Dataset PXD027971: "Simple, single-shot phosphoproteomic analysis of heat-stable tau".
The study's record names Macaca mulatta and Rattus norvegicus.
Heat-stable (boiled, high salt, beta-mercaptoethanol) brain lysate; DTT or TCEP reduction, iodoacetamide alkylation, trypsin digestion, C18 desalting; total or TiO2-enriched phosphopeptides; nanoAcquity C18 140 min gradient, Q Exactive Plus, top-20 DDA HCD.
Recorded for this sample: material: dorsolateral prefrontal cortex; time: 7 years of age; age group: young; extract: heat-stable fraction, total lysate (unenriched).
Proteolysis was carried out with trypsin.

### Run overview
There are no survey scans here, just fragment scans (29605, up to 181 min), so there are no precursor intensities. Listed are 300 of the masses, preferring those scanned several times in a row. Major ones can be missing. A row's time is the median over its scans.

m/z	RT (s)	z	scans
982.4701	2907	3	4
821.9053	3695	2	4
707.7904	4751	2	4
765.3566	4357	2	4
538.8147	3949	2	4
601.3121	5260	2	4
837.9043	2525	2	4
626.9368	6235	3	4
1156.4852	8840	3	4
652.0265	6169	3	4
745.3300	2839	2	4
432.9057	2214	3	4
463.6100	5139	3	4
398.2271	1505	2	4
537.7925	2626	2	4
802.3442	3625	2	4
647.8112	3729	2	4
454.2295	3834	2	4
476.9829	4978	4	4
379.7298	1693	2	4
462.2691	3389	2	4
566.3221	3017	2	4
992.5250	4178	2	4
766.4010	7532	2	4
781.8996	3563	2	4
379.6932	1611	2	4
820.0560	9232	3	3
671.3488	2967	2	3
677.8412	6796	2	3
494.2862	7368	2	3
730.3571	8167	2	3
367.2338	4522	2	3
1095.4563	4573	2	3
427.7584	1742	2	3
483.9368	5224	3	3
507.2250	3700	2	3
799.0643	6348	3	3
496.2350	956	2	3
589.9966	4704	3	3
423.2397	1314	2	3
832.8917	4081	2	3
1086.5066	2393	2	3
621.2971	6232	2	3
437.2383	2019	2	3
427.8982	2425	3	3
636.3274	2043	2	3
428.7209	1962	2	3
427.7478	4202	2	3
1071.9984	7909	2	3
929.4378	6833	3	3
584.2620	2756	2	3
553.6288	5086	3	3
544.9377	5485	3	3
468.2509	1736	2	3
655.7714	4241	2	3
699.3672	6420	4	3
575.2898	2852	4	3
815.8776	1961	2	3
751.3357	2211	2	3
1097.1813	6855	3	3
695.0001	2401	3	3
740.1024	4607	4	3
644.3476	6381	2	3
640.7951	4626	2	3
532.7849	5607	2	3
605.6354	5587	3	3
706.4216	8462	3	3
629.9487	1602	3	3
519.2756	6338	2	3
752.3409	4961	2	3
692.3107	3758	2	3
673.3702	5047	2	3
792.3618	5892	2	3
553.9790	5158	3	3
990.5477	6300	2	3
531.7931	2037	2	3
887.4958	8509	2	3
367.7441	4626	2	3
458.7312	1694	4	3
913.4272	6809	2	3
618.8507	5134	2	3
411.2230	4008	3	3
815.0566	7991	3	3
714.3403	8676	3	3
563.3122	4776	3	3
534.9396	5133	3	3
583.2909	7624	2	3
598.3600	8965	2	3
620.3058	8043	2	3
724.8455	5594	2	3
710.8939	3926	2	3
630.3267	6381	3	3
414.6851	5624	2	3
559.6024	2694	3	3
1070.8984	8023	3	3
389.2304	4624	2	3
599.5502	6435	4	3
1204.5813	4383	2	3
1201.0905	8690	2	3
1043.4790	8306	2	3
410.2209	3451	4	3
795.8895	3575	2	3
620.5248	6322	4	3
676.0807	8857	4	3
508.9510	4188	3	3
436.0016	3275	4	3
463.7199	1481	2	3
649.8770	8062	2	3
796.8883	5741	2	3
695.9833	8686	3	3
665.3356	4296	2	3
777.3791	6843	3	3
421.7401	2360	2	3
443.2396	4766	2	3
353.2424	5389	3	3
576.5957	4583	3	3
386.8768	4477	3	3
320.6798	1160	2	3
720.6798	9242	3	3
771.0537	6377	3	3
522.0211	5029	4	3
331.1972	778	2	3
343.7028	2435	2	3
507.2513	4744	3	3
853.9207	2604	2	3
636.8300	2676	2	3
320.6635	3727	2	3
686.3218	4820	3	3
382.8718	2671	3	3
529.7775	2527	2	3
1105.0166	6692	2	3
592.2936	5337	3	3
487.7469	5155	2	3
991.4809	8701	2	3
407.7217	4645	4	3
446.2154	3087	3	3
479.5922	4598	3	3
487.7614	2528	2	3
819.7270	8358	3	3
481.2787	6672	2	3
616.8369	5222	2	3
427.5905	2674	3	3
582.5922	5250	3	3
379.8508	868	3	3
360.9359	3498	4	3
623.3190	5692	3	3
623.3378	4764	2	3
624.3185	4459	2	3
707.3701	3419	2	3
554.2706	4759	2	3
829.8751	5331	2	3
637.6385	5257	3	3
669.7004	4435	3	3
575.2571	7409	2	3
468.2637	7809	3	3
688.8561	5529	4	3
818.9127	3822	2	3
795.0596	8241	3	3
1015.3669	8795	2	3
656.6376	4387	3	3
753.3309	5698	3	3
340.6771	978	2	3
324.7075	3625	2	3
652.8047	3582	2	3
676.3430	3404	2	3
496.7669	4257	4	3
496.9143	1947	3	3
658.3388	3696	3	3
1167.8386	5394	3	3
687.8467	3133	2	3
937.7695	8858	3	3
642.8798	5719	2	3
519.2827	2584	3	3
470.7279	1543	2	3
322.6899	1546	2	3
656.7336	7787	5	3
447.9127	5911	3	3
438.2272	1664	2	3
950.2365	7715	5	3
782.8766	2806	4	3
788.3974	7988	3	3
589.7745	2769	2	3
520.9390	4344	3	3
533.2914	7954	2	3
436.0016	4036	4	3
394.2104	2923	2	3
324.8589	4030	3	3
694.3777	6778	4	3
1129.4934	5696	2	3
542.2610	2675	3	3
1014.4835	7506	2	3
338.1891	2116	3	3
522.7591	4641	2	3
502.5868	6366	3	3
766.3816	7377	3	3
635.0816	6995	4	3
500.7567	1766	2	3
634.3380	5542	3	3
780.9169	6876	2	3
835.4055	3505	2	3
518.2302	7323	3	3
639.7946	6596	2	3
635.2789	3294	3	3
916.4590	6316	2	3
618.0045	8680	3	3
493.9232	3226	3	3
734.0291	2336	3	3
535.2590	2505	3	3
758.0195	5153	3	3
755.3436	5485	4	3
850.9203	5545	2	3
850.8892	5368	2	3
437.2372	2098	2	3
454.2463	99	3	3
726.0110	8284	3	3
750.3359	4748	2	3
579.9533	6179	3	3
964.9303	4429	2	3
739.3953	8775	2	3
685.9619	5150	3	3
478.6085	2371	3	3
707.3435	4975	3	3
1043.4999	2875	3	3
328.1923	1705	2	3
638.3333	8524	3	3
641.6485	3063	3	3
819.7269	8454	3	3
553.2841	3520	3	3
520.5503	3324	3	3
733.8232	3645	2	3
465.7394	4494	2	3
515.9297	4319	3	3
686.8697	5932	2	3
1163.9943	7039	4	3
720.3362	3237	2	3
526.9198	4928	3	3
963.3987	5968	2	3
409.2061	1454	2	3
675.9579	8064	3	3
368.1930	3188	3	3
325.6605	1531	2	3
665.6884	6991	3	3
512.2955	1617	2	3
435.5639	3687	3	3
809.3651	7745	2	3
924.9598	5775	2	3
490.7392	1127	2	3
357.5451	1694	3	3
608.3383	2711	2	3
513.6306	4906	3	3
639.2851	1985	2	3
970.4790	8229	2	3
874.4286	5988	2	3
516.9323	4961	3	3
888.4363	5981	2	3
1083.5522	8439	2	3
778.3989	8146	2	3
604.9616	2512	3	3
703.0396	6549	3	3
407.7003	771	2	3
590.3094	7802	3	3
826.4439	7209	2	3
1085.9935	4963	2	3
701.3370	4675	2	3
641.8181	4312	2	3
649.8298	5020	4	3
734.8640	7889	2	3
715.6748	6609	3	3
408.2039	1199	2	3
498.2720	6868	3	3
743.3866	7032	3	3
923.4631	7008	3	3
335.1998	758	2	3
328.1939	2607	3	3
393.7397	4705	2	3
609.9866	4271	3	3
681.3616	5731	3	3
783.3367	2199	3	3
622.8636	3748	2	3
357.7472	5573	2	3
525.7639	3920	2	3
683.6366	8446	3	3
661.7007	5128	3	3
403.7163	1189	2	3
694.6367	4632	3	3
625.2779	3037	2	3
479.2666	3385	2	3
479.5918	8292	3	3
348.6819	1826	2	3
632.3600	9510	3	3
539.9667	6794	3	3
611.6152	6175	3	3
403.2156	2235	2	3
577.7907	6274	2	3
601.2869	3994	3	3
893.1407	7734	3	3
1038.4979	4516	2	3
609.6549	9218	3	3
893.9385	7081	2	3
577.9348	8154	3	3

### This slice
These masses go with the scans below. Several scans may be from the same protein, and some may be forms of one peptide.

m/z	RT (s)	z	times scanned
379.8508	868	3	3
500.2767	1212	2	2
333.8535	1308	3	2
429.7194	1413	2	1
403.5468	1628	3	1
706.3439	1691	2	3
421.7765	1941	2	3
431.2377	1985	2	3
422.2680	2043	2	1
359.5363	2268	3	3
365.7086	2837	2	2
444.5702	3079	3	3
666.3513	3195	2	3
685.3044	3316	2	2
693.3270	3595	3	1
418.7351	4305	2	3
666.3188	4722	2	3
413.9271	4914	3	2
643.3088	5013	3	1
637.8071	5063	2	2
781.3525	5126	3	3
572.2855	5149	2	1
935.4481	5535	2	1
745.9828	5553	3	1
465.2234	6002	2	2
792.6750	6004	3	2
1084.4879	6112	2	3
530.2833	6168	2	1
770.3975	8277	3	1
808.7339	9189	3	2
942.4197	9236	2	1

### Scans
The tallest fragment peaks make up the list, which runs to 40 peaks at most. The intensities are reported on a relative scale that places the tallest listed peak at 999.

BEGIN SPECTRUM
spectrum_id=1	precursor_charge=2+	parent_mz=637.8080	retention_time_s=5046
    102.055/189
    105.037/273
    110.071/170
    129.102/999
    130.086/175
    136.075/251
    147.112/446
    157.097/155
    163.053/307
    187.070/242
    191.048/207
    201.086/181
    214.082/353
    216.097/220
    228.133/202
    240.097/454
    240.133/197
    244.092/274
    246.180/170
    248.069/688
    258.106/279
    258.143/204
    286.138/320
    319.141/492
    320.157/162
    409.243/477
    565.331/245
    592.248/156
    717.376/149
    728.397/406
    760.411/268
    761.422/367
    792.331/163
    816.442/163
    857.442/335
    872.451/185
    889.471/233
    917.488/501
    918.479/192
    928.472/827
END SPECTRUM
Putative peptide: SCGVAEYGVYVK
Confidence: 99%
Alternatives: none close
Source protein: Peptidase S1 domain-containing protein (EGK_12957, G7NQN4)
Annotated peaks:
  147.112 y1
  246.180 y2
  409.243 y3
  565.331 y5
  728.397 y6
  857.442 y7
  928.472 y8
  191.048 b2
  248.069 b3
  129.102 y1-H2O
  130.086 y1-NH3
  163.053 a2
  228.133 int GVA
  320.157 int YGV
  102.055 Imm-E
  136.075 Imm-Y

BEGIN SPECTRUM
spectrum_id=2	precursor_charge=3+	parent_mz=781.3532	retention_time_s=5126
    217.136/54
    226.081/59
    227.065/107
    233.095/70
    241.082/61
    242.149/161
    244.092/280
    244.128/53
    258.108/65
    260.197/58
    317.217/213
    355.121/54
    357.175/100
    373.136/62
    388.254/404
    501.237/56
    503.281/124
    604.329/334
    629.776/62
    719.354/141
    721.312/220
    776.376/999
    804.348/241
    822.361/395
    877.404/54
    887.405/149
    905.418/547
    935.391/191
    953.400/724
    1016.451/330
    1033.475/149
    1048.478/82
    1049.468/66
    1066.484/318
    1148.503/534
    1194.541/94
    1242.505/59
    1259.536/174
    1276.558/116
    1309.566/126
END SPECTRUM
Putative peptide: KDQEGYTMLQDQEGDTDAGLK
Confidence: 99%
Alternatives: none close
Source protein: Microtubule-associated protein tau (MAPT, P57786)
Annotated peaks:
  260.197 y2
  317.217 y3
  388.254 y4
  503.281 y5
  604.329 y6
  719.354 y7
  776.376 y8
  905.418 y9
  1033.475 y10
  1148.503 y11
  1276.558 y12
  244.128 b2
  721.312 b6
  822.361 b7
  953.400 b8
  1066.484 b9
  1194.541 b10
  1309.566 b11
  887.405 y9-H2O
  1016.451 y10-NH3
  1259.536 y12-NH3
  629.776 y12-H2O++
  804.348 b7-H2O
  935.391 b8-H2O
  1048.478 b9-H2O
  233.095 int TM
  242.149 int LQ
  244.092 int DQ
  258.108 int QE
  355.121 int DQE-H2O
  357.175 int LQD
  373.136 int DQE

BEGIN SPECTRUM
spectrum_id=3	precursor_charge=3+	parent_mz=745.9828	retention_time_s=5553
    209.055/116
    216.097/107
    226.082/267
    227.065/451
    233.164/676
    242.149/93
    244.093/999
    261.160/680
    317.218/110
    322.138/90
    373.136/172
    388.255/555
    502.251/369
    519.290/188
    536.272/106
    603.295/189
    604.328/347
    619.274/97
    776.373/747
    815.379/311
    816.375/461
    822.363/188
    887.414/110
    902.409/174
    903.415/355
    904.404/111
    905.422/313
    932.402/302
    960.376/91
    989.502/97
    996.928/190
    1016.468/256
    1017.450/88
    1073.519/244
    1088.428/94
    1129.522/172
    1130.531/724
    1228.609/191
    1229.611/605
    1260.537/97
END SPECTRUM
Putative peptide: no peptide assigned

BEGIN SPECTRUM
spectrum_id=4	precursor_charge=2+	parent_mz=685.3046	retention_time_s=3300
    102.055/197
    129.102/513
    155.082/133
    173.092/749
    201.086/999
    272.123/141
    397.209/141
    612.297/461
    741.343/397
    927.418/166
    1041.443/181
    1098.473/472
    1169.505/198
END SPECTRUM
Putative peptide: AEAGGGWEGSASYK
Confidence: 99%
Alternatives: none close
Source protein: GRAM domain-containing protein (EGK_08992, A0A8J8YTC0)
Annotated peaks:
  397.209 y3
  612.297 y6
  741.343 y7
  927.418 y8
  1041.443 y10
  1098.473 y11
  1169.505 y12
  201.086 b2
  272.123 b3
  129.102 y1-H2O
  173.092 a2
  102.055 Imm-E

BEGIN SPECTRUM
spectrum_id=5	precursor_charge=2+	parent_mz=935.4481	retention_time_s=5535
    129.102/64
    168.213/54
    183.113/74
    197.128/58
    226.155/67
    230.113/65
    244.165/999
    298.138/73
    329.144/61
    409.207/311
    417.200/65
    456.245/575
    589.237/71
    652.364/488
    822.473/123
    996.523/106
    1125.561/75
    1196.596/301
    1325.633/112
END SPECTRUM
Putative peptide: VTDTQEAECAGLPVPDPK
Confidence: 99%
Alternatives: none close
Source protein: Tetratricopeptide repeat protein 1 (TTC1, A0A1D5QJN7)
Annotated peaks:
  244.165 y2
  456.245 y4
  652.364 y6
  822.473 y8
  996.523 y10
  1125.561 y11
  1196.596 y12
  1325.633 y13
  417.200 b4
  129.102 y1-H2O
  226.155 y2-H2O
  183.113 b2-H2O
  298.138 b3-H2O
  197.128 int PV
  230.113 int TQ
  329.144 int QEA
  409.207 int PVPD

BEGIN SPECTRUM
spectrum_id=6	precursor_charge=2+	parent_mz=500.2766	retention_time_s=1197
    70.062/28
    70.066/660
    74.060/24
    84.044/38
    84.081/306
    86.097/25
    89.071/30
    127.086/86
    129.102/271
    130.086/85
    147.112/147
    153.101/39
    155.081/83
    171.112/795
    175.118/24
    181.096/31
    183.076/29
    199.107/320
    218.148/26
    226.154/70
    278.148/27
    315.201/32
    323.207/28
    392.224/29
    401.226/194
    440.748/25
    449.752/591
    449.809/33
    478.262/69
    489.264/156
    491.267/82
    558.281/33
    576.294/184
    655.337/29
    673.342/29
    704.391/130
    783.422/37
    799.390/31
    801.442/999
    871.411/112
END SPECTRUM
Putative peptide: TPPKSPSSAK
Confidence: 95%
Alternatives: none close
Source protein: Microtubule-associated protein tau (MAPT, P57786)
Annotated peaks:
  147.112 y1
  218.148 y2
  489.264 y5
  576.294 y6
  704.391 y7
  801.442 y8
  401.226 y8++
  449.752 y9++
  199.107 b2
  129.102 y1-H2O
  130.086 y1-NH3
  558.281 y6-H2O
  392.224 y8-H2O++
  440.748 y9-H2O++
  181.096 b2-H2O
  278.148 b3-H2O
  74.060 a1
  171.112 a2
  491.267 precursor-H2O++
  226.154 int PK
  323.207 int PPK
  70.066 Imm-P
  84.081 Imm-K-NH3

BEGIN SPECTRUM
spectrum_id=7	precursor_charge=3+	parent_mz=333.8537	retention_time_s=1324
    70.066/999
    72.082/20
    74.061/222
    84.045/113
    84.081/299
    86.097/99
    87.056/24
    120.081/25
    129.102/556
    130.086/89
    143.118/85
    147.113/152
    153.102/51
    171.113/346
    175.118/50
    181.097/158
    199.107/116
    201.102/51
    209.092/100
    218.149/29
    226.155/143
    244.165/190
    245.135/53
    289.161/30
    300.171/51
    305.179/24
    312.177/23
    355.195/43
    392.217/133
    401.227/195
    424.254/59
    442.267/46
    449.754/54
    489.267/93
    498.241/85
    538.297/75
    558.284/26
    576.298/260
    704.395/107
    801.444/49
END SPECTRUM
The same neutral mass as scan 6, in a different charge state, but 2 min later. The peaks in common include that scan's y1, y2, y5, y6, y7, y8, y8++ and y9++.
Putative peptide: TPPKSPSSAK
Confidence: 95%
Alternatives: TPPKSPSASK (prob. 5%)
The fragments do not clearly separate these candidates.
Source protein: Microtubule-associated protein tau (MAPT, P57786)
Annotated peaks (best match):
  147.113 y1
  74.061 y1++
  218.149 y2
  305.179 y3
  392.217 y4
  489.267 y5
  245.135 y5++
  576.298 y6
  704.395 y7
  801.444 y8
  401.227 y8++
  449.754 y9++
  300.171 y9+++
  199.107 b2
  424.254 b4
  129.102 y1-H2O
  130.086 y1-NH3
  558.284 y6-H2O
  181.097 b2-H2O
  171.113 a2
  226.155 int PK
  70.066 Imm-P
  84.081 Imm-K-NH3

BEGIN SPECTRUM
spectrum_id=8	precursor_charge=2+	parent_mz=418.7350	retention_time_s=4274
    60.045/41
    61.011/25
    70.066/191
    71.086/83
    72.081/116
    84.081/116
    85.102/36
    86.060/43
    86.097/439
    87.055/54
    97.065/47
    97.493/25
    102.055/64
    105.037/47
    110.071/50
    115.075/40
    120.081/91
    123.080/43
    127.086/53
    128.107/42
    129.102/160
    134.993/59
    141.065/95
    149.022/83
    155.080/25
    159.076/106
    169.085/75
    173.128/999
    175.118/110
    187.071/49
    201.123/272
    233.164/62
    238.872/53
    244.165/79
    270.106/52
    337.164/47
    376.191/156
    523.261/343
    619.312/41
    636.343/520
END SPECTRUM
Putative peptide: SILFSNR
Confidence: 55%
Alternatives: none close
Source protein: Tetratricopeptide repeat protein 1 (TTC1, A0A1D5QJN7), if the peptide is right
Annotated peaks:
  175.118 y1
  376.191 y3
  523.261 y4
  636.343 y5
  201.123 b2
  619.312 y5-NH3
  60.045 a1
  173.128 a2
  86.097 Imm-L/I
  87.055 Imm-N
  120.081 Imm-F

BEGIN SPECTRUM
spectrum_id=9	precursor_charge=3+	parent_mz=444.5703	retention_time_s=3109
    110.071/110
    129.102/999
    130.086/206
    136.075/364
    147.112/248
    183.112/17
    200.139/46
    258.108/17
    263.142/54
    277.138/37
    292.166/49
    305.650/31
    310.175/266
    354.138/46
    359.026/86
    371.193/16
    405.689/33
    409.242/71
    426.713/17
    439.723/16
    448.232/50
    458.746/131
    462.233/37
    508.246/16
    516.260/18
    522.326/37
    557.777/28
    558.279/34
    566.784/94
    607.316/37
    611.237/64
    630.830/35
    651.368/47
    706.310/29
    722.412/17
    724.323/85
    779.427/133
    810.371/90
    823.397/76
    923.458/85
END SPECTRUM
Putative peptide: AKTDHGAEIVYK
Confidence: 99%
Alternatives: none close
Source protein: Microtubule-associated protein tau (MAPT, P57786)
Annotated peaks:
  147.112 y1
  310.175 y2
  409.242 y3
  522.326 y4
  651.368 y5
  722.412 y6
  779.427 y7
  458.746 y8++
  516.260 y9++
  566.784 y10++
  630.830 y11++
  200.139 b2
  277.138 b5++
  305.650 b6++
  810.371 b8
  405.689 b8++
  923.458 b9
  462.233 b9++
  129.102 y1-H2O
  130.086 y1-NH3
  292.166 y2-H2O
  557.777 y10-H2O++
  183.112 b2-NH3
  258.108 int GAE
  354.138 int TDH
  371.193 int GAEI
  110.071 Imm-H
  136.075 Imm-Y
  558.279 y10-H2O++ M+1

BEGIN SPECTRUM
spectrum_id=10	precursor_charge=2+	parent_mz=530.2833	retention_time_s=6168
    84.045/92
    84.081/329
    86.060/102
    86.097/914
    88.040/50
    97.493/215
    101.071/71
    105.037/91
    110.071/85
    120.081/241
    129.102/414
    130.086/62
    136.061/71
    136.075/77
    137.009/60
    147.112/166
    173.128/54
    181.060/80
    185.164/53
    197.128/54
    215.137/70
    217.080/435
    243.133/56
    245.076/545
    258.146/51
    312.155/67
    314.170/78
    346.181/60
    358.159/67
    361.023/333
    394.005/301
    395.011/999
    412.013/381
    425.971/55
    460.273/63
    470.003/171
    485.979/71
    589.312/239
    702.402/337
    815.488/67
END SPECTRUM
Putative peptide: DELIEALEK
Confidence: 99%
Alternatives: none close
Source protein: Leucine-rich repeat flightless-interacting protein 2 (LRRFIP2, A0A1D5R5D4)
Annotated peaks:
  147.112 y1
  460.273 y4
  589.312 y5
  702.402 y6
  815.488 y7
  245.076 b2
  358.159 b3
  129.102 y1-H2O
  130.086 y1-NH3
  258.146 y2-H2O
  88.040 a1
  217.080 a2
  314.170 int IEA
  84.045 Imm-E-H2O
  84.081 Imm-K-NH3
  86.097 Imm-L/I

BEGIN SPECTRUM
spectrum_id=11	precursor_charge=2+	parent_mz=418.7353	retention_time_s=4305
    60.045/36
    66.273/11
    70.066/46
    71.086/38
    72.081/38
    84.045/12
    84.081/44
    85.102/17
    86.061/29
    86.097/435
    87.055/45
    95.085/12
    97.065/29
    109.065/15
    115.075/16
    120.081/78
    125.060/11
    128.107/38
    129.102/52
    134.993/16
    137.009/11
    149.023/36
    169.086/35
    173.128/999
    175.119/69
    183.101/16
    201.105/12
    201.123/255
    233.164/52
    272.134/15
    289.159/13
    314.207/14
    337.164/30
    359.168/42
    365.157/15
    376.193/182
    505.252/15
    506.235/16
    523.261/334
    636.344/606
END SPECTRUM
Putative peptide: SILFSNR
Confidence: 90%
Alternatives: none close
Source protein: Tetratricopeptide repeat protein 1 (TTC1, A0A1D5QJN7)
Annotated peaks:
  175.119 y1
  289.159 y2
  376.193 y3
  523.261 y4
  636.344 y5
  201.123 b2
  314.207 b3
  272.134 y2-NH3
  359.168 y3-NH3
  505.252 y4-H2O
  506.235 y4-NH3
  60.045 a1
  173.128 a2
  86.097 Imm-L/I
  87.055 Imm-N
  120.081 Imm-F

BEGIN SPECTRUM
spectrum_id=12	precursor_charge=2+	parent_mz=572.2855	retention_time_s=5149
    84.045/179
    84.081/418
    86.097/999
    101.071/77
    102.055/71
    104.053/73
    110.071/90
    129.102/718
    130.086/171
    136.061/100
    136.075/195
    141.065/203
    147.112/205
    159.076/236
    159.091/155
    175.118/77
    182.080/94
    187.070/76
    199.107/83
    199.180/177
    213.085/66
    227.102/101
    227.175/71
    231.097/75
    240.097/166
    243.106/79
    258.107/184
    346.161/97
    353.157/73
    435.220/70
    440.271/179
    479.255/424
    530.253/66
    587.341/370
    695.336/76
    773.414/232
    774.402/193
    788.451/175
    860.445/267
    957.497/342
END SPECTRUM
Putative peptide: GEPSWFHRK
Confidence: 99%
Alternatives: none close
Source protein: Transgelin (EGK_11281, A0A8J8Y7B5)
Annotated peaks:
  147.112 y1
  440.271 y3
  587.341 y4
  773.414 y5
  860.445 y6
  957.497 y7
  479.255 y7++
  187.070 b2
  129.102 y1-H2O
  130.086 y1-NH3
  159.076 a2
  84.045 Imm-E-H2O
  84.081 Imm-K-NH3
  102.055 Imm-E
  110.071 Imm-H
  159.091 Imm-W

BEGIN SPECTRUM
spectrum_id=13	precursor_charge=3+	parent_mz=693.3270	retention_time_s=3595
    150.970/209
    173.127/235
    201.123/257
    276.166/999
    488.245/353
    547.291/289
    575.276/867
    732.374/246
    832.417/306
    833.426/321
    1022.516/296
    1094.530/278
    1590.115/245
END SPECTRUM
Putative peptide: LSQSVYHGASSEGSLSPDTR
Confidence: 90%
Alternatives: none close
Source protein: Wiskott-Aldrich syndrome protein family member (WASF3, F7DDG6)
Annotated peaks:
  276.166 y2
  488.245 y4
  575.276 y5
  832.417 y8
  201.123 b2
  173.127 a2
  833.426 y8 M+1

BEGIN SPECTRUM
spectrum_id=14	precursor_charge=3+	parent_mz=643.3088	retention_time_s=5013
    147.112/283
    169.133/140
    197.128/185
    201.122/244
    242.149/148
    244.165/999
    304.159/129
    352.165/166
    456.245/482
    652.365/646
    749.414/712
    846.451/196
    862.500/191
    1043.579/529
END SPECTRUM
Putative peptide: VTDTQEAEC[Carbamidomethyl]AGLPVPDPK as its M+1 isotope
Confidence: 90%
Alternatives: none close
Source protein: Tetratricopeptide repeat protein 1 (TTC1, A0A1D5QJN7)
Annotated peaks:
  147.112 y1
  244.165 y2
  456.245 y4
  652.365 y6
  201.122 b2
  169.133 int PV-CO
  197.128 int PV
  242.149 int AGL

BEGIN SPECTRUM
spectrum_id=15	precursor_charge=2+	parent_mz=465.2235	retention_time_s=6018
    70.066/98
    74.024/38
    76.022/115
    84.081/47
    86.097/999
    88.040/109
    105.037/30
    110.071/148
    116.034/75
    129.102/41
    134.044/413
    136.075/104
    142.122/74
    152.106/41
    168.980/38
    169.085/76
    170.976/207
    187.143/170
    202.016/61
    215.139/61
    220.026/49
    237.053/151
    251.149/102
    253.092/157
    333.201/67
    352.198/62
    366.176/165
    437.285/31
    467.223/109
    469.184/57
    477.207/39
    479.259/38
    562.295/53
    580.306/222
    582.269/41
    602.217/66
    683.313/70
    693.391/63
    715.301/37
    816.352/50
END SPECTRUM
Putative peptide: LTLHDLCD
Confidence: 99%
Alternatives: none close
Source protein: Tropomyosin 3 (TPM3, A0A5K1VBZ1)
Annotated peaks:
  134.044 y1
  237.053 y2
  602.217 y5
  715.301 y6
  816.352 y7
  215.139 b2
  580.306 b5
  693.391 b6
  116.034 y1-H2O
  562.295 b5-H2O
  187.143 a2
  251.149 int LH
  253.092 int HD
  352.198 int TLH
  366.176 int LHD
  467.223 int TLHD
  469.184 int HDLC
  479.259 int LHDL
  86.097 Imm-L/I
  88.040 Imm-D
  110.071 Imm-H

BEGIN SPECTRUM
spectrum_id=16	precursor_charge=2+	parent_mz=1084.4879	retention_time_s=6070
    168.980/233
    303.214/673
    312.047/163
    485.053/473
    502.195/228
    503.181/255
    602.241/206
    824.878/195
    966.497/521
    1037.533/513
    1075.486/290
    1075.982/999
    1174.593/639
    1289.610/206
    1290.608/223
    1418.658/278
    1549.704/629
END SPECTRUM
Putative peptide: QEFDVMEDHAGTYGLGDRK
Confidence: 90%
Alternatives: none close
Source protein: Microtubule-associated protein tau (MAPT, P57786)
Annotated peaks:
  303.214 y2
  966.497 y9
  1037.533 y10
  1174.593 y11
  1289.610 y12
  1418.658 y13
  1549.704 y14
  824.878 y15++
  502.195 b4-H2O
  503.181 b4-NH3
  602.241 b5-NH3
  1075.486 precursor-H2O++
  1075.982 precursor-NH3++
  1290.608 y12 M+1

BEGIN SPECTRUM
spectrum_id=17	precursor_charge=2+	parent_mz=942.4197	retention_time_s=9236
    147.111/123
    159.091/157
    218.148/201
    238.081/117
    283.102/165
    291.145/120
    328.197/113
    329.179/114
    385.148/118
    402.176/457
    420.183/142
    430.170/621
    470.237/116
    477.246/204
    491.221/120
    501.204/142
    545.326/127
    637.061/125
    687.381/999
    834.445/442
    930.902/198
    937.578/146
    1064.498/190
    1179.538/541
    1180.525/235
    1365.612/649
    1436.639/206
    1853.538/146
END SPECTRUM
Putative peptide: EGGGFAWDDDFPLMQAK
Confidence: 99%
Alternatives: none close
Source protein: non-specific serine/threonine protein kinase (AATK, A0A5F8AIF6)
Annotated peaks:
  147.111 y1
  218.148 y2
  477.246 y4
  687.381 y6
  834.445 y7
  1064.498 y9
  1179.538 y10
  1365.612 y11
  1436.639 y12
  328.197 y3-H2O
  329.179 y3-NH3
  283.102 b4-H2O
  430.170 b5-H2O
  501.204 b6-H2O
  470.237 int PLMQ
  159.091 Imm-W

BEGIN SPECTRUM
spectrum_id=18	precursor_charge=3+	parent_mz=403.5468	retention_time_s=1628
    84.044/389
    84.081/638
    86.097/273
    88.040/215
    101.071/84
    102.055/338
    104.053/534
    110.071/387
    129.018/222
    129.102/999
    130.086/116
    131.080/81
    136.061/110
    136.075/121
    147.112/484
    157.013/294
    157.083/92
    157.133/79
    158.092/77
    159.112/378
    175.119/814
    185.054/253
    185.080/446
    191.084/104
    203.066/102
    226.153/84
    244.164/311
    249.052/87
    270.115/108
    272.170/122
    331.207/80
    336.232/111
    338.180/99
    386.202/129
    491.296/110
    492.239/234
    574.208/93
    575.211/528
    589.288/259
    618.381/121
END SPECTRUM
Putative peptide: KPPPAEPTSER
Confidence: 99%
Alternatives: none close
Source protein: Microtubule-associated protein tau (MAPT, P57786)
Annotated peaks:
  175.119 y1
  492.239 y4
  589.288 y5
  226.153 b2
  491.296 b5
  158.092 y1-NH3
  84.044 Imm-E-H2O
  84.081 Imm-K-NH3
  102.055 Imm-E

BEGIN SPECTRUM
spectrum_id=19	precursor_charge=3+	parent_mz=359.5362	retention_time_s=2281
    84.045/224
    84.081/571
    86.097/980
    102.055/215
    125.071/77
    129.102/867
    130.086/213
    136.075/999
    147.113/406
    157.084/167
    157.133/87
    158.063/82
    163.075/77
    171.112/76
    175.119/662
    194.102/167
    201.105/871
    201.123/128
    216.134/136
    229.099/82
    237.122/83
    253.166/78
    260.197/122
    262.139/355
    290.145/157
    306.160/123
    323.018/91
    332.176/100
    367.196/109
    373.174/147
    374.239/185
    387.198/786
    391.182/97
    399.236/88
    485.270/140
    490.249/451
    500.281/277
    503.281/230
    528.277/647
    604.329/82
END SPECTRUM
Putative peptide: SKIGSTENLK
Confidence: 99%
Alternatives: none close
Source protein: Microtubule-associated protein tau (MAPT, P57786)
Annotated peaks:
  147.113 y1
  260.197 y2
  374.239 y3
  503.281 y4
  604.329 y5
  216.134 b2
  129.102 y1-H2O
  130.086 y1-NH3
  485.270 y4-H2O
  84.045 Imm-E-H2O
  84.081 Imm-K-NH3
  86.097 Imm-L/I
  102.055 Imm-E

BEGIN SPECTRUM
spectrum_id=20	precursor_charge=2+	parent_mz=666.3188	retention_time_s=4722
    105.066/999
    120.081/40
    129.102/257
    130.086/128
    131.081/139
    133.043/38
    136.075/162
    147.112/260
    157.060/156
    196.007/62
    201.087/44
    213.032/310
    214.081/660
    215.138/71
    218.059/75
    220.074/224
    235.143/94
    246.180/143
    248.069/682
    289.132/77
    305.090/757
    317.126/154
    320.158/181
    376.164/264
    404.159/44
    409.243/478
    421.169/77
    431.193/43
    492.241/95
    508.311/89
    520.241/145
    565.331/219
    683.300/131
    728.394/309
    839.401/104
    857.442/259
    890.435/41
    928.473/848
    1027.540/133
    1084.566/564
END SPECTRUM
Relative to scan 1, this peptide measures about 57.02 Da heavier. Recurring here: scan 1's y1, y2, y3, y5, y6, y7 and y8. Shifted by that mass: that scan's b2 to 248.069, b3 to 305.090.
Putative peptide: SC[Carbamidomethyl]GVAEYGVYVK
Confidence: 99%
Alternatives: none close
Source protein: Peptidase S1 domain-containing protein (EGK_12957, G7NQN4)
Annotated peaks:
  147.112 y1
  246.180 y2
  409.243 y3
  508.311 y4
  565.331 y5
  728.394 y6
  857.442 y7
  928.473 y8
  1027.540 y9
  1084.566 y10
  248.069 b2
  305.090 b3
  404.159 b4
  129.102 y1-H2O
  130.086 y1-NH3
  220.074 a2
  376.164 a4
  201.087 int AE
  218.059 int C[Carbamidomethyl]G
  317.126 int C[Carbamidomethyl]GV
  320.158 int YGV
  421.169 int AEYG
  133.043 Imm-C(cam)
  136.075 Imm-Y

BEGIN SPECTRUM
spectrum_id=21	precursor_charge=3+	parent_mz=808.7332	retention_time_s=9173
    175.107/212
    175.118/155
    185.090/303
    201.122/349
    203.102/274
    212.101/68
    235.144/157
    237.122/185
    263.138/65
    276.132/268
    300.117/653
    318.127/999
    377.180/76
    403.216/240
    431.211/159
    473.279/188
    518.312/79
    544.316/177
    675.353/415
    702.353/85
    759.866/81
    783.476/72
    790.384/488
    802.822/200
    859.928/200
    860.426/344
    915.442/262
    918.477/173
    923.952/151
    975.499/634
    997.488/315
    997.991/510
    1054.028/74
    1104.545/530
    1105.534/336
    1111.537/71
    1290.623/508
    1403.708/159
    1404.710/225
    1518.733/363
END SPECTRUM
Putative peptide: TTDIFQTVDLWEGKDMAAVQR
Confidence: 99%
Alternatives: none close
Source protein: Transgelin (EGK_11281, A0A8J8Y7B5)
Annotated peaks:
  175.118 y1
  473.279 y4
  544.316 y5
  675.353 y6
  790.384 y7
  918.477 y8
  975.499 y9
  1104.545 y10
  1290.623 y11
  1403.708 y12
  702.353 y12++
  1518.733 y13
  759.866 y13++
  859.928 y15++
  923.952 y16++
  997.488 y17++
  1054.028 y18++
  1111.537 y19++
  203.102 b2
  318.127 b3
  431.211 b4
  915.442 y16-NH3++
  185.090 b2-H2O
  300.117 b3-H2O
  175.107 a2
  403.216 a4
  201.122 int TV
  276.132 int FQ
  377.180 int FQT
  860.426 y15++ M+1
  997.991 y17++ M+1
  1404.710 y12 M+1

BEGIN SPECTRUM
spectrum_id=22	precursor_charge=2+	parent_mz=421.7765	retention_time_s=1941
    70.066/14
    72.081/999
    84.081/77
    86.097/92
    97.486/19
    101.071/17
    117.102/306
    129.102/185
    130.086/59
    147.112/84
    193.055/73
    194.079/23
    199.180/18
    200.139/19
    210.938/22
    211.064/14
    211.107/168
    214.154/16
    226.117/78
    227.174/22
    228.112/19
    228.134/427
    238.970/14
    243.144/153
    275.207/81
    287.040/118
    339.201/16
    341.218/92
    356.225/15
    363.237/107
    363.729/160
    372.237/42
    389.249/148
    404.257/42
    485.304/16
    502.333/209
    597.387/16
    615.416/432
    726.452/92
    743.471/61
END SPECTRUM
Putative peptide: VQIINKK
Confidence: 99%
Alternatives: none close
Source protein: Microtubule-associated protein tau (MAPT, P57786)
Annotated peaks:
  147.112 y1
  275.207 y2
  389.249 y3
  502.333 y4
  615.416 y5
  743.471 y6
  372.237 y6++
  228.134 b2
  341.218 b3
  129.102 y1-H2O
  130.086 y1-NH3
  485.304 y4-NH3
  726.452 y6-NH3
  363.729 y6-NH3++
  211.107 b2-NH3
  200.139 a2
  199.180 int II-CO
  227.174 int II
  243.144 int NK
  356.225 int INK
  72.081 Imm-V
  84.081 Imm-K-NH3
  86.097 Imm-L/I
  101.071 Imm-Q

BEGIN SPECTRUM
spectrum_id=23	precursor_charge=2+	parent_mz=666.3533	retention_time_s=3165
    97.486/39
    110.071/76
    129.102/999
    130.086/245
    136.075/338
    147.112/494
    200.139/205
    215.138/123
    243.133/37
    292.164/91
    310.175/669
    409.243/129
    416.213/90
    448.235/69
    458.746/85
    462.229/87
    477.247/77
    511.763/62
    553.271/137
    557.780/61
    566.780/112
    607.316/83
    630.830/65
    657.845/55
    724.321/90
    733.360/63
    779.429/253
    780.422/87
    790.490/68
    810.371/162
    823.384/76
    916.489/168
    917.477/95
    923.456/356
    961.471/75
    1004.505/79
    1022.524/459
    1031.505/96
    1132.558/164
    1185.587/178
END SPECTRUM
The same neutral mass as scan 9, at another charge. Recurring here: scan 9's b9++, y1, y2, y3, y7, y8++, y10++ and y11++.
Putative peptide: AKTDHGAEIVYK
Confidence: 99%
Alternatives: none close
Source protein: Microtubule-associated protein tau (MAPT, P57786)
Annotated peaks:
  147.112 y1
  310.175 y2
  409.243 y3
  779.429 y7
  916.489 y8
  458.746 y8++
  1031.505 y9
  1132.558 y10
  566.780 y10++
  630.830 y11++
  200.139 b2
  416.213 b4
  553.271 b5
  810.371 b8
  923.456 b9
  462.229 b9++
  1022.524 b10
  511.763 b10++
  1185.587 b11
  129.102 y1-H2O
  130.086 y1-NH3
  292.164 y2-H2O
  557.780 y10-H2O++
  1004.505 b10-H2O
  215.138 int EI-CO
  243.133 int EI
  110.071 Imm-H
  136.075 Imm-Y

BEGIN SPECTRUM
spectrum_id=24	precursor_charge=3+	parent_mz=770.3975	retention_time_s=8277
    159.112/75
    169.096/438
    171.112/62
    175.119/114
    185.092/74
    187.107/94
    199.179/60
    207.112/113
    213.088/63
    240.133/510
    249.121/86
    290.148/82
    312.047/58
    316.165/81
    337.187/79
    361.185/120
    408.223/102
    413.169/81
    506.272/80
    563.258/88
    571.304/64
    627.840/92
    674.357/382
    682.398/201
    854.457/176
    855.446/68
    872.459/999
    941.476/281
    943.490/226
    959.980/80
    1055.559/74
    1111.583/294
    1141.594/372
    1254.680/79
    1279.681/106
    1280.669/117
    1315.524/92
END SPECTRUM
Putative peptide: AAFAMALDPAAPAPAAPTPAPFSR
Confidence: 90%
Alternatives: none close
Source protein: non-specific serine/threonine protein kinase (AATK, A0A5F8AIF6)
Annotated peaks:
  175.119 y1
  506.272 y4
  674.357 y6
  872.459 y8
  943.490 y9
  1111.583 y11
  1279.681 y13
  290.148 b3
  361.185 b4
  563.258 b6
  854.457 y8-H2O
  855.446 y8-NH3
  169.096 int PA
  185.092 int DP-CO
  213.088 int DP
  240.133 int PAA
  316.165 int MAL
  337.187 int PAAP
  408.223 int PAAPA

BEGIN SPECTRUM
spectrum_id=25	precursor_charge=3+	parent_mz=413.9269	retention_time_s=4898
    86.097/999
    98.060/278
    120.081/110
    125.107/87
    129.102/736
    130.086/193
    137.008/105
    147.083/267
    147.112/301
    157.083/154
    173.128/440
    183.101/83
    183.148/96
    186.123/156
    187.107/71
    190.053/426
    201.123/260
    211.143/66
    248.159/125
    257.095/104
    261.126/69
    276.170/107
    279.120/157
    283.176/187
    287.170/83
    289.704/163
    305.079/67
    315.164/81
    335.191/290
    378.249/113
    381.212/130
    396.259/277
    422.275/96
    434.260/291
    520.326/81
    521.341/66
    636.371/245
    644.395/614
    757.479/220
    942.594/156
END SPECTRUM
Putative peptide: unassigned

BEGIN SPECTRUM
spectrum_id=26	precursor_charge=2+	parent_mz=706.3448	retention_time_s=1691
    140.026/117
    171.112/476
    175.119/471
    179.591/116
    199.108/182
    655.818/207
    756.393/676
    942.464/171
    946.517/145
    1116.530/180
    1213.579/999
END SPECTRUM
Putative peptide: TPPSSGEPPKSGDR
Confidence: 90%
Alternatives: none close
Source protein: a variant or close relative of Microtubule-associated protein tau (MAPT, P57786)
Annotated peaks:
  175.119 y1
  756.393 y7
  942.464 y9
  1116.530 y11
  1213.579 y12
  655.818 y13++
  199.108 b2
  171.112 a2

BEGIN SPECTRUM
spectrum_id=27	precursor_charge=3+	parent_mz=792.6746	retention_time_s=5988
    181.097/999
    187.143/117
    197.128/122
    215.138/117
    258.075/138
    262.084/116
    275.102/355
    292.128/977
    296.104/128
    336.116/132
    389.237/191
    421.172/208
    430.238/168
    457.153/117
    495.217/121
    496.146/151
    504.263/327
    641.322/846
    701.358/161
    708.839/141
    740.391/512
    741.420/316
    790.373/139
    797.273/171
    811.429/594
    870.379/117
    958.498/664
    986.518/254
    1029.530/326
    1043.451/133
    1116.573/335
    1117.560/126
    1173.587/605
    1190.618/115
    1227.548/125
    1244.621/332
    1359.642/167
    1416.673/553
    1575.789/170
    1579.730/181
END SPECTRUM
Putative peptide: YQEDTC[Carbamidomethyl]YGDAGSAFAVHDLEK
Confidence: 99%
Alternatives: none close
Source protein: Peptidase S1 domain-containing protein (EGK_12957, G7NQN4)
Annotated peaks:
  389.237 y3
  504.263 y4
  641.322 y5
  740.391 y6
  811.429 y7
  958.498 y8
  1029.530 y9
  1116.573 y10
  1173.587 y11
  1244.621 y12
  1359.642 y13
  1416.673 y14
  708.839 y14++
  1579.730 y15
  790.373 y15++
  870.379 y16++
  292.128 b2
  421.172 b3
  797.273 b6
  275.102 b2-NH3
  262.084 int TC[Carbamidomethyl]
  336.116 int YGD
  495.217 int HDLE
  496.146 int C[Carbamidomethyl]YGD

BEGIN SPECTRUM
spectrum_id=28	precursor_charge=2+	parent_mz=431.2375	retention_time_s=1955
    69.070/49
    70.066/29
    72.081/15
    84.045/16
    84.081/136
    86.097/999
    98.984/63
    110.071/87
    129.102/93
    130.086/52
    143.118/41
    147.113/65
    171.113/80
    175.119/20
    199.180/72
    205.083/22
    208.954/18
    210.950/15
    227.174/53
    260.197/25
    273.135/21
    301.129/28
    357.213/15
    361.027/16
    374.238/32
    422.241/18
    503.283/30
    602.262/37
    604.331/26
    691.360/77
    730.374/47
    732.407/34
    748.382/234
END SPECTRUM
Relative to scan 19, the neutral mass is about 215.13 Da lighter. The peaks in common include that scan's y1, y2, y3, y4 and y5.
Putative peptide: IGSTENLK
Confidence: 99%
Alternatives: none close
Source protein: Microtubule-associated protein tau (MAPT, P57786)
Annotated peaks:
  147.113 y1
  260.197 y2
  374.238 y3
  503.283 y4
  604.331 y5
  691.360 y6
  748.382 y7
  171.113 b2
  129.102 y1-H2O
  130.086 y1-NH3
  357.213 y3-NH3
  730.374 y7-H2O
  143.118 a2
  84.045 Imm-E-H2O
  84.081 Imm-K-NH3
  86.097 Imm-L/I

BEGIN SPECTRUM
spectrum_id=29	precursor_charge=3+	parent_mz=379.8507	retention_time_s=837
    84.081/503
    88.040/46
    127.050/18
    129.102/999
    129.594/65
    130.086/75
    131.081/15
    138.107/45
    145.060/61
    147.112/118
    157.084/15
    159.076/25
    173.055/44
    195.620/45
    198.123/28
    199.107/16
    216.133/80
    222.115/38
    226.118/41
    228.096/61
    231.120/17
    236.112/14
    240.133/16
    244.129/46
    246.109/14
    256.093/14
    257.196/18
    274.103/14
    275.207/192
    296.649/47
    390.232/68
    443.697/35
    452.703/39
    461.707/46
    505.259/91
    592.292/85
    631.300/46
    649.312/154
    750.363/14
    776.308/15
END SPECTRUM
Putative peptide: SKDGTGSDDKK
Confidence: 99%
Alternatives: none close
Source protein: Microtubule-associated protein tau (MAPT, P57786)
Annotated peaks:
  147.112 y1
  275.207 y2
  138.107 y2++
  390.232 y3
  195.620 y3++
  505.259 y4
  592.292 y5
  296.649 y5++
  649.312 y6
  750.363 y7
  461.707 y9++
  216.133 b2
  129.102 y1-H2O
  130.086 y1-NH3
  257.196 y2-H2O
  129.594 y2-NH3++
  244.129 y4-H2O++
  631.300 y6-H2O
  452.703 y9-H2O++
  198.123 b2-H2O
  199.107 b2-NH3
  236.112 b5-H2O++
  228.096 int TGS-H2O
  246.109 int TGS
  256.093 int DGT-H2O
  274.103 int DGT
  84.081 Imm-K-NH3
  88.040 Imm-D

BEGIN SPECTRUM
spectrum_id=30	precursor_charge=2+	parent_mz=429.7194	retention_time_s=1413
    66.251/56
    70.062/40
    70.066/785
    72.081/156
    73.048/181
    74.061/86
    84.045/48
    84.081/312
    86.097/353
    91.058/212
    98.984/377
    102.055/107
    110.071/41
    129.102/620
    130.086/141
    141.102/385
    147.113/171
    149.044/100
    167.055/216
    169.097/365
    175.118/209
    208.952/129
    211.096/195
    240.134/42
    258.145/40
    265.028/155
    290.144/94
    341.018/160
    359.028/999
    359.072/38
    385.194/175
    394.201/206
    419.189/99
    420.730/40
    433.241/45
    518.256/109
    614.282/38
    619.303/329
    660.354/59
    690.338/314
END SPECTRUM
Putative peptide: APATVEDR
Confidence: 99%
Alternatives: none close
Source protein: PDZ GRASP-type domain-containing protein (EGK_04526, G7N8A5)
Annotated peaks:
  175.118 y1
  290.144 y2
  419.189 y3
  518.256 y4
  619.303 y5
  690.338 y6
  394.201 y7++
  169.097 b2
  240.134 b3
  385.194 y7-H2O++
  141.102 a2
  70.066 Imm-P
  72.081 Imm-V
  74.061 Imm-T
  84.045 Imm-E-H2O
  102.055 Imm-E

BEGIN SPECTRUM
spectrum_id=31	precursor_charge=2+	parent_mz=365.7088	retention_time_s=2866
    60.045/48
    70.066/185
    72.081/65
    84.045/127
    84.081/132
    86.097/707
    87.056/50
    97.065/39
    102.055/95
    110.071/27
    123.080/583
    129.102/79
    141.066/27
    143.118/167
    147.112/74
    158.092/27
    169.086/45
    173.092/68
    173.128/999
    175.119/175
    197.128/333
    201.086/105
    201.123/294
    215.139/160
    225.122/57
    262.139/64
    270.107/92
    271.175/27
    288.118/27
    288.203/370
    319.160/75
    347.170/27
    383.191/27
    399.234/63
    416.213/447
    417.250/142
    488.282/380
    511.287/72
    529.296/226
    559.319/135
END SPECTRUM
Putative peptide: no confident match

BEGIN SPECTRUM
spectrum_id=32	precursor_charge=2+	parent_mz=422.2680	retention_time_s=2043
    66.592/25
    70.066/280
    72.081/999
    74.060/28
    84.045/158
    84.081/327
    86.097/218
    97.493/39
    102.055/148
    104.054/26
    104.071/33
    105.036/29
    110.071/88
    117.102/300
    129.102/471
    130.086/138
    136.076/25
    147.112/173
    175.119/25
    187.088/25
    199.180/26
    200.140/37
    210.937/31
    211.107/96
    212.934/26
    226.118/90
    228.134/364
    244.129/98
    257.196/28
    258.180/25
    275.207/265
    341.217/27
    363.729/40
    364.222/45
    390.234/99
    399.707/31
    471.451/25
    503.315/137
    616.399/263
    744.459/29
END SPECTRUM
Against scan 22, this peptide measures about 0.98 Da heavier. The peaks in common include that scan's b2, b3, y1 and y2. Moved by the same mass: that scan's y3 to 390.234, y4 to 503.315, y5 to 616.399, y6 to 744.459.
Putative peptide: VQIIN[Deamidated]KK
Confidence: 99%
Alternatives: none close
Source protein: Microtubule-associated protein tau (MAPT, P57786)
Annotated peaks:
  147.112 y1
  275.207 y2
  390.234 y3
  503.315 y4
  616.399 y5
  744.459 y6
  228.134 b2
  341.217 b3
  129.102 y1-H2O
  130.086 y1-NH3
  257.196 y2-H2O
  258.180 y2-NH3
  364.222 y6-NH3++
  211.107 b2-NH3
  200.140 a2
  244.129 int N[Deamidated]K
  72.081 Imm-V
  84.045 Imm-Q-NH3
  84.081 Imm-K-NH3
  86.097 Imm-L/I

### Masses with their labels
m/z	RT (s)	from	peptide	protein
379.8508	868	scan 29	SKDGTGSDDKK	MAPT
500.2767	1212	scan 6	TPPKSPSSAK	MAPT
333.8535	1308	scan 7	TPPKSPSSAK	MAPT
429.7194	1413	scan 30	APATVEDR	PDZ GRASP-type domain-containing protein (G7N8A5)
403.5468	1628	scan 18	KPPPAEPTSER	MAPT
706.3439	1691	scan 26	TPPSSGEPPKSGDR	a variant or close relative of MAPT
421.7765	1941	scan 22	VQIINKK	MAPT
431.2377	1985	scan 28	IGSTENLK	MAPT
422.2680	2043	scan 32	VQIIN[Deamidated]KK	MAPT
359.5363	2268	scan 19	SKIGSTENLK	MAPT
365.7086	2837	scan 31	unknown	-
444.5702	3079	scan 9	AKTDHGAEIVYK	MAPT
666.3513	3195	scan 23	AKTDHGAEIVYK	MAPT
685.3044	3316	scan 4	AEAGGGWEGSASYK	GRAM domain-containing protein (A0A8J8YTC0)
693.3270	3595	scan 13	LSQSVYHGASSEGSLSPDTR	WASF3
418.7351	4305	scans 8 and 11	SILFSNR	TTC1
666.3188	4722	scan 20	SC[Carbamidomethyl]GVAEYGVYVK	Peptidase S1 domain-containing protein (G7NQN4)
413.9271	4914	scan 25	unknown	-
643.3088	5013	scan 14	VTDTQEAEC[Carbamidomethyl]AGLPVPDPK as its M+1 isotope	TTC1
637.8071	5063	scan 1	SCGVAEYGVYVK	Peptidase S1 domain-containing protein (G7NQN4)
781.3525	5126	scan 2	KDQEGYTMLQDQEGDTDAGLK	MAPT
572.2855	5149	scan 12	GEPSWFHRK	Transgelin (A0A8J8Y7B5)
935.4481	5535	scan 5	VTDTQEAECAGLPVPDPK	TTC1
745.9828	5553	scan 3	unknown	-
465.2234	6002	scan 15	LTLHDLCD	TPM3
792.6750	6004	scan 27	YQEDTC[Carbamidomethyl]YGDAGSAFAVHDLEK	Peptidase S1 domain-containing protein (G7NQN4)
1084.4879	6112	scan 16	QEFDVMEDHAGTYGLGDRK	MAPT
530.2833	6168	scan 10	DELIEALEK	LRRFIP2
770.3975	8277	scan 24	AAFAMALDPAAPAPAAPTPAPFSR	AATK
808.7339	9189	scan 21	TTDIFQTVDLWEGKDMAAVQR	Transgelin (A0A8J8Y7B5)
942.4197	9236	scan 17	EGGGFAWDDDFPLMQAK	AATK

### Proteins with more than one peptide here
- Scans 1, 20 and 27: 2 peptides of Peptidase S1 domain-containing protein (EGK_12957, G7NQN4). These scans cover residues 327-347 and 361-372 of its 387 residues.
- Scans 2, 6, 7, 9, 16, 18, 19, 22, 23, 26, 28, 29 and 32: 10 peptides of Microtubule-associated protein tau (MAPT, P57786) or of its close relatives.
- Scans 5, 11 and 14: 2 peptides of Tetratricopeptide repeat protein 1 (TTC1, A0A1D5QJN7). These scans cover residues 20-37 and 155-161 of its 302 residues. Scan 8 may belong here too.
- Scans 12 and 21: 2 peptides of Transgelin (EGK_11281, A0A8J8Y7B5). These scans cover residues 107-127 and 146-154 of its 199 residues.
- Scans 17 and 24: 2 peptides of non-specific serine/threonine protein kinase (AATK, A0A5F8AIF6). These scans cover residues 1500-1540 of its 1578 residues.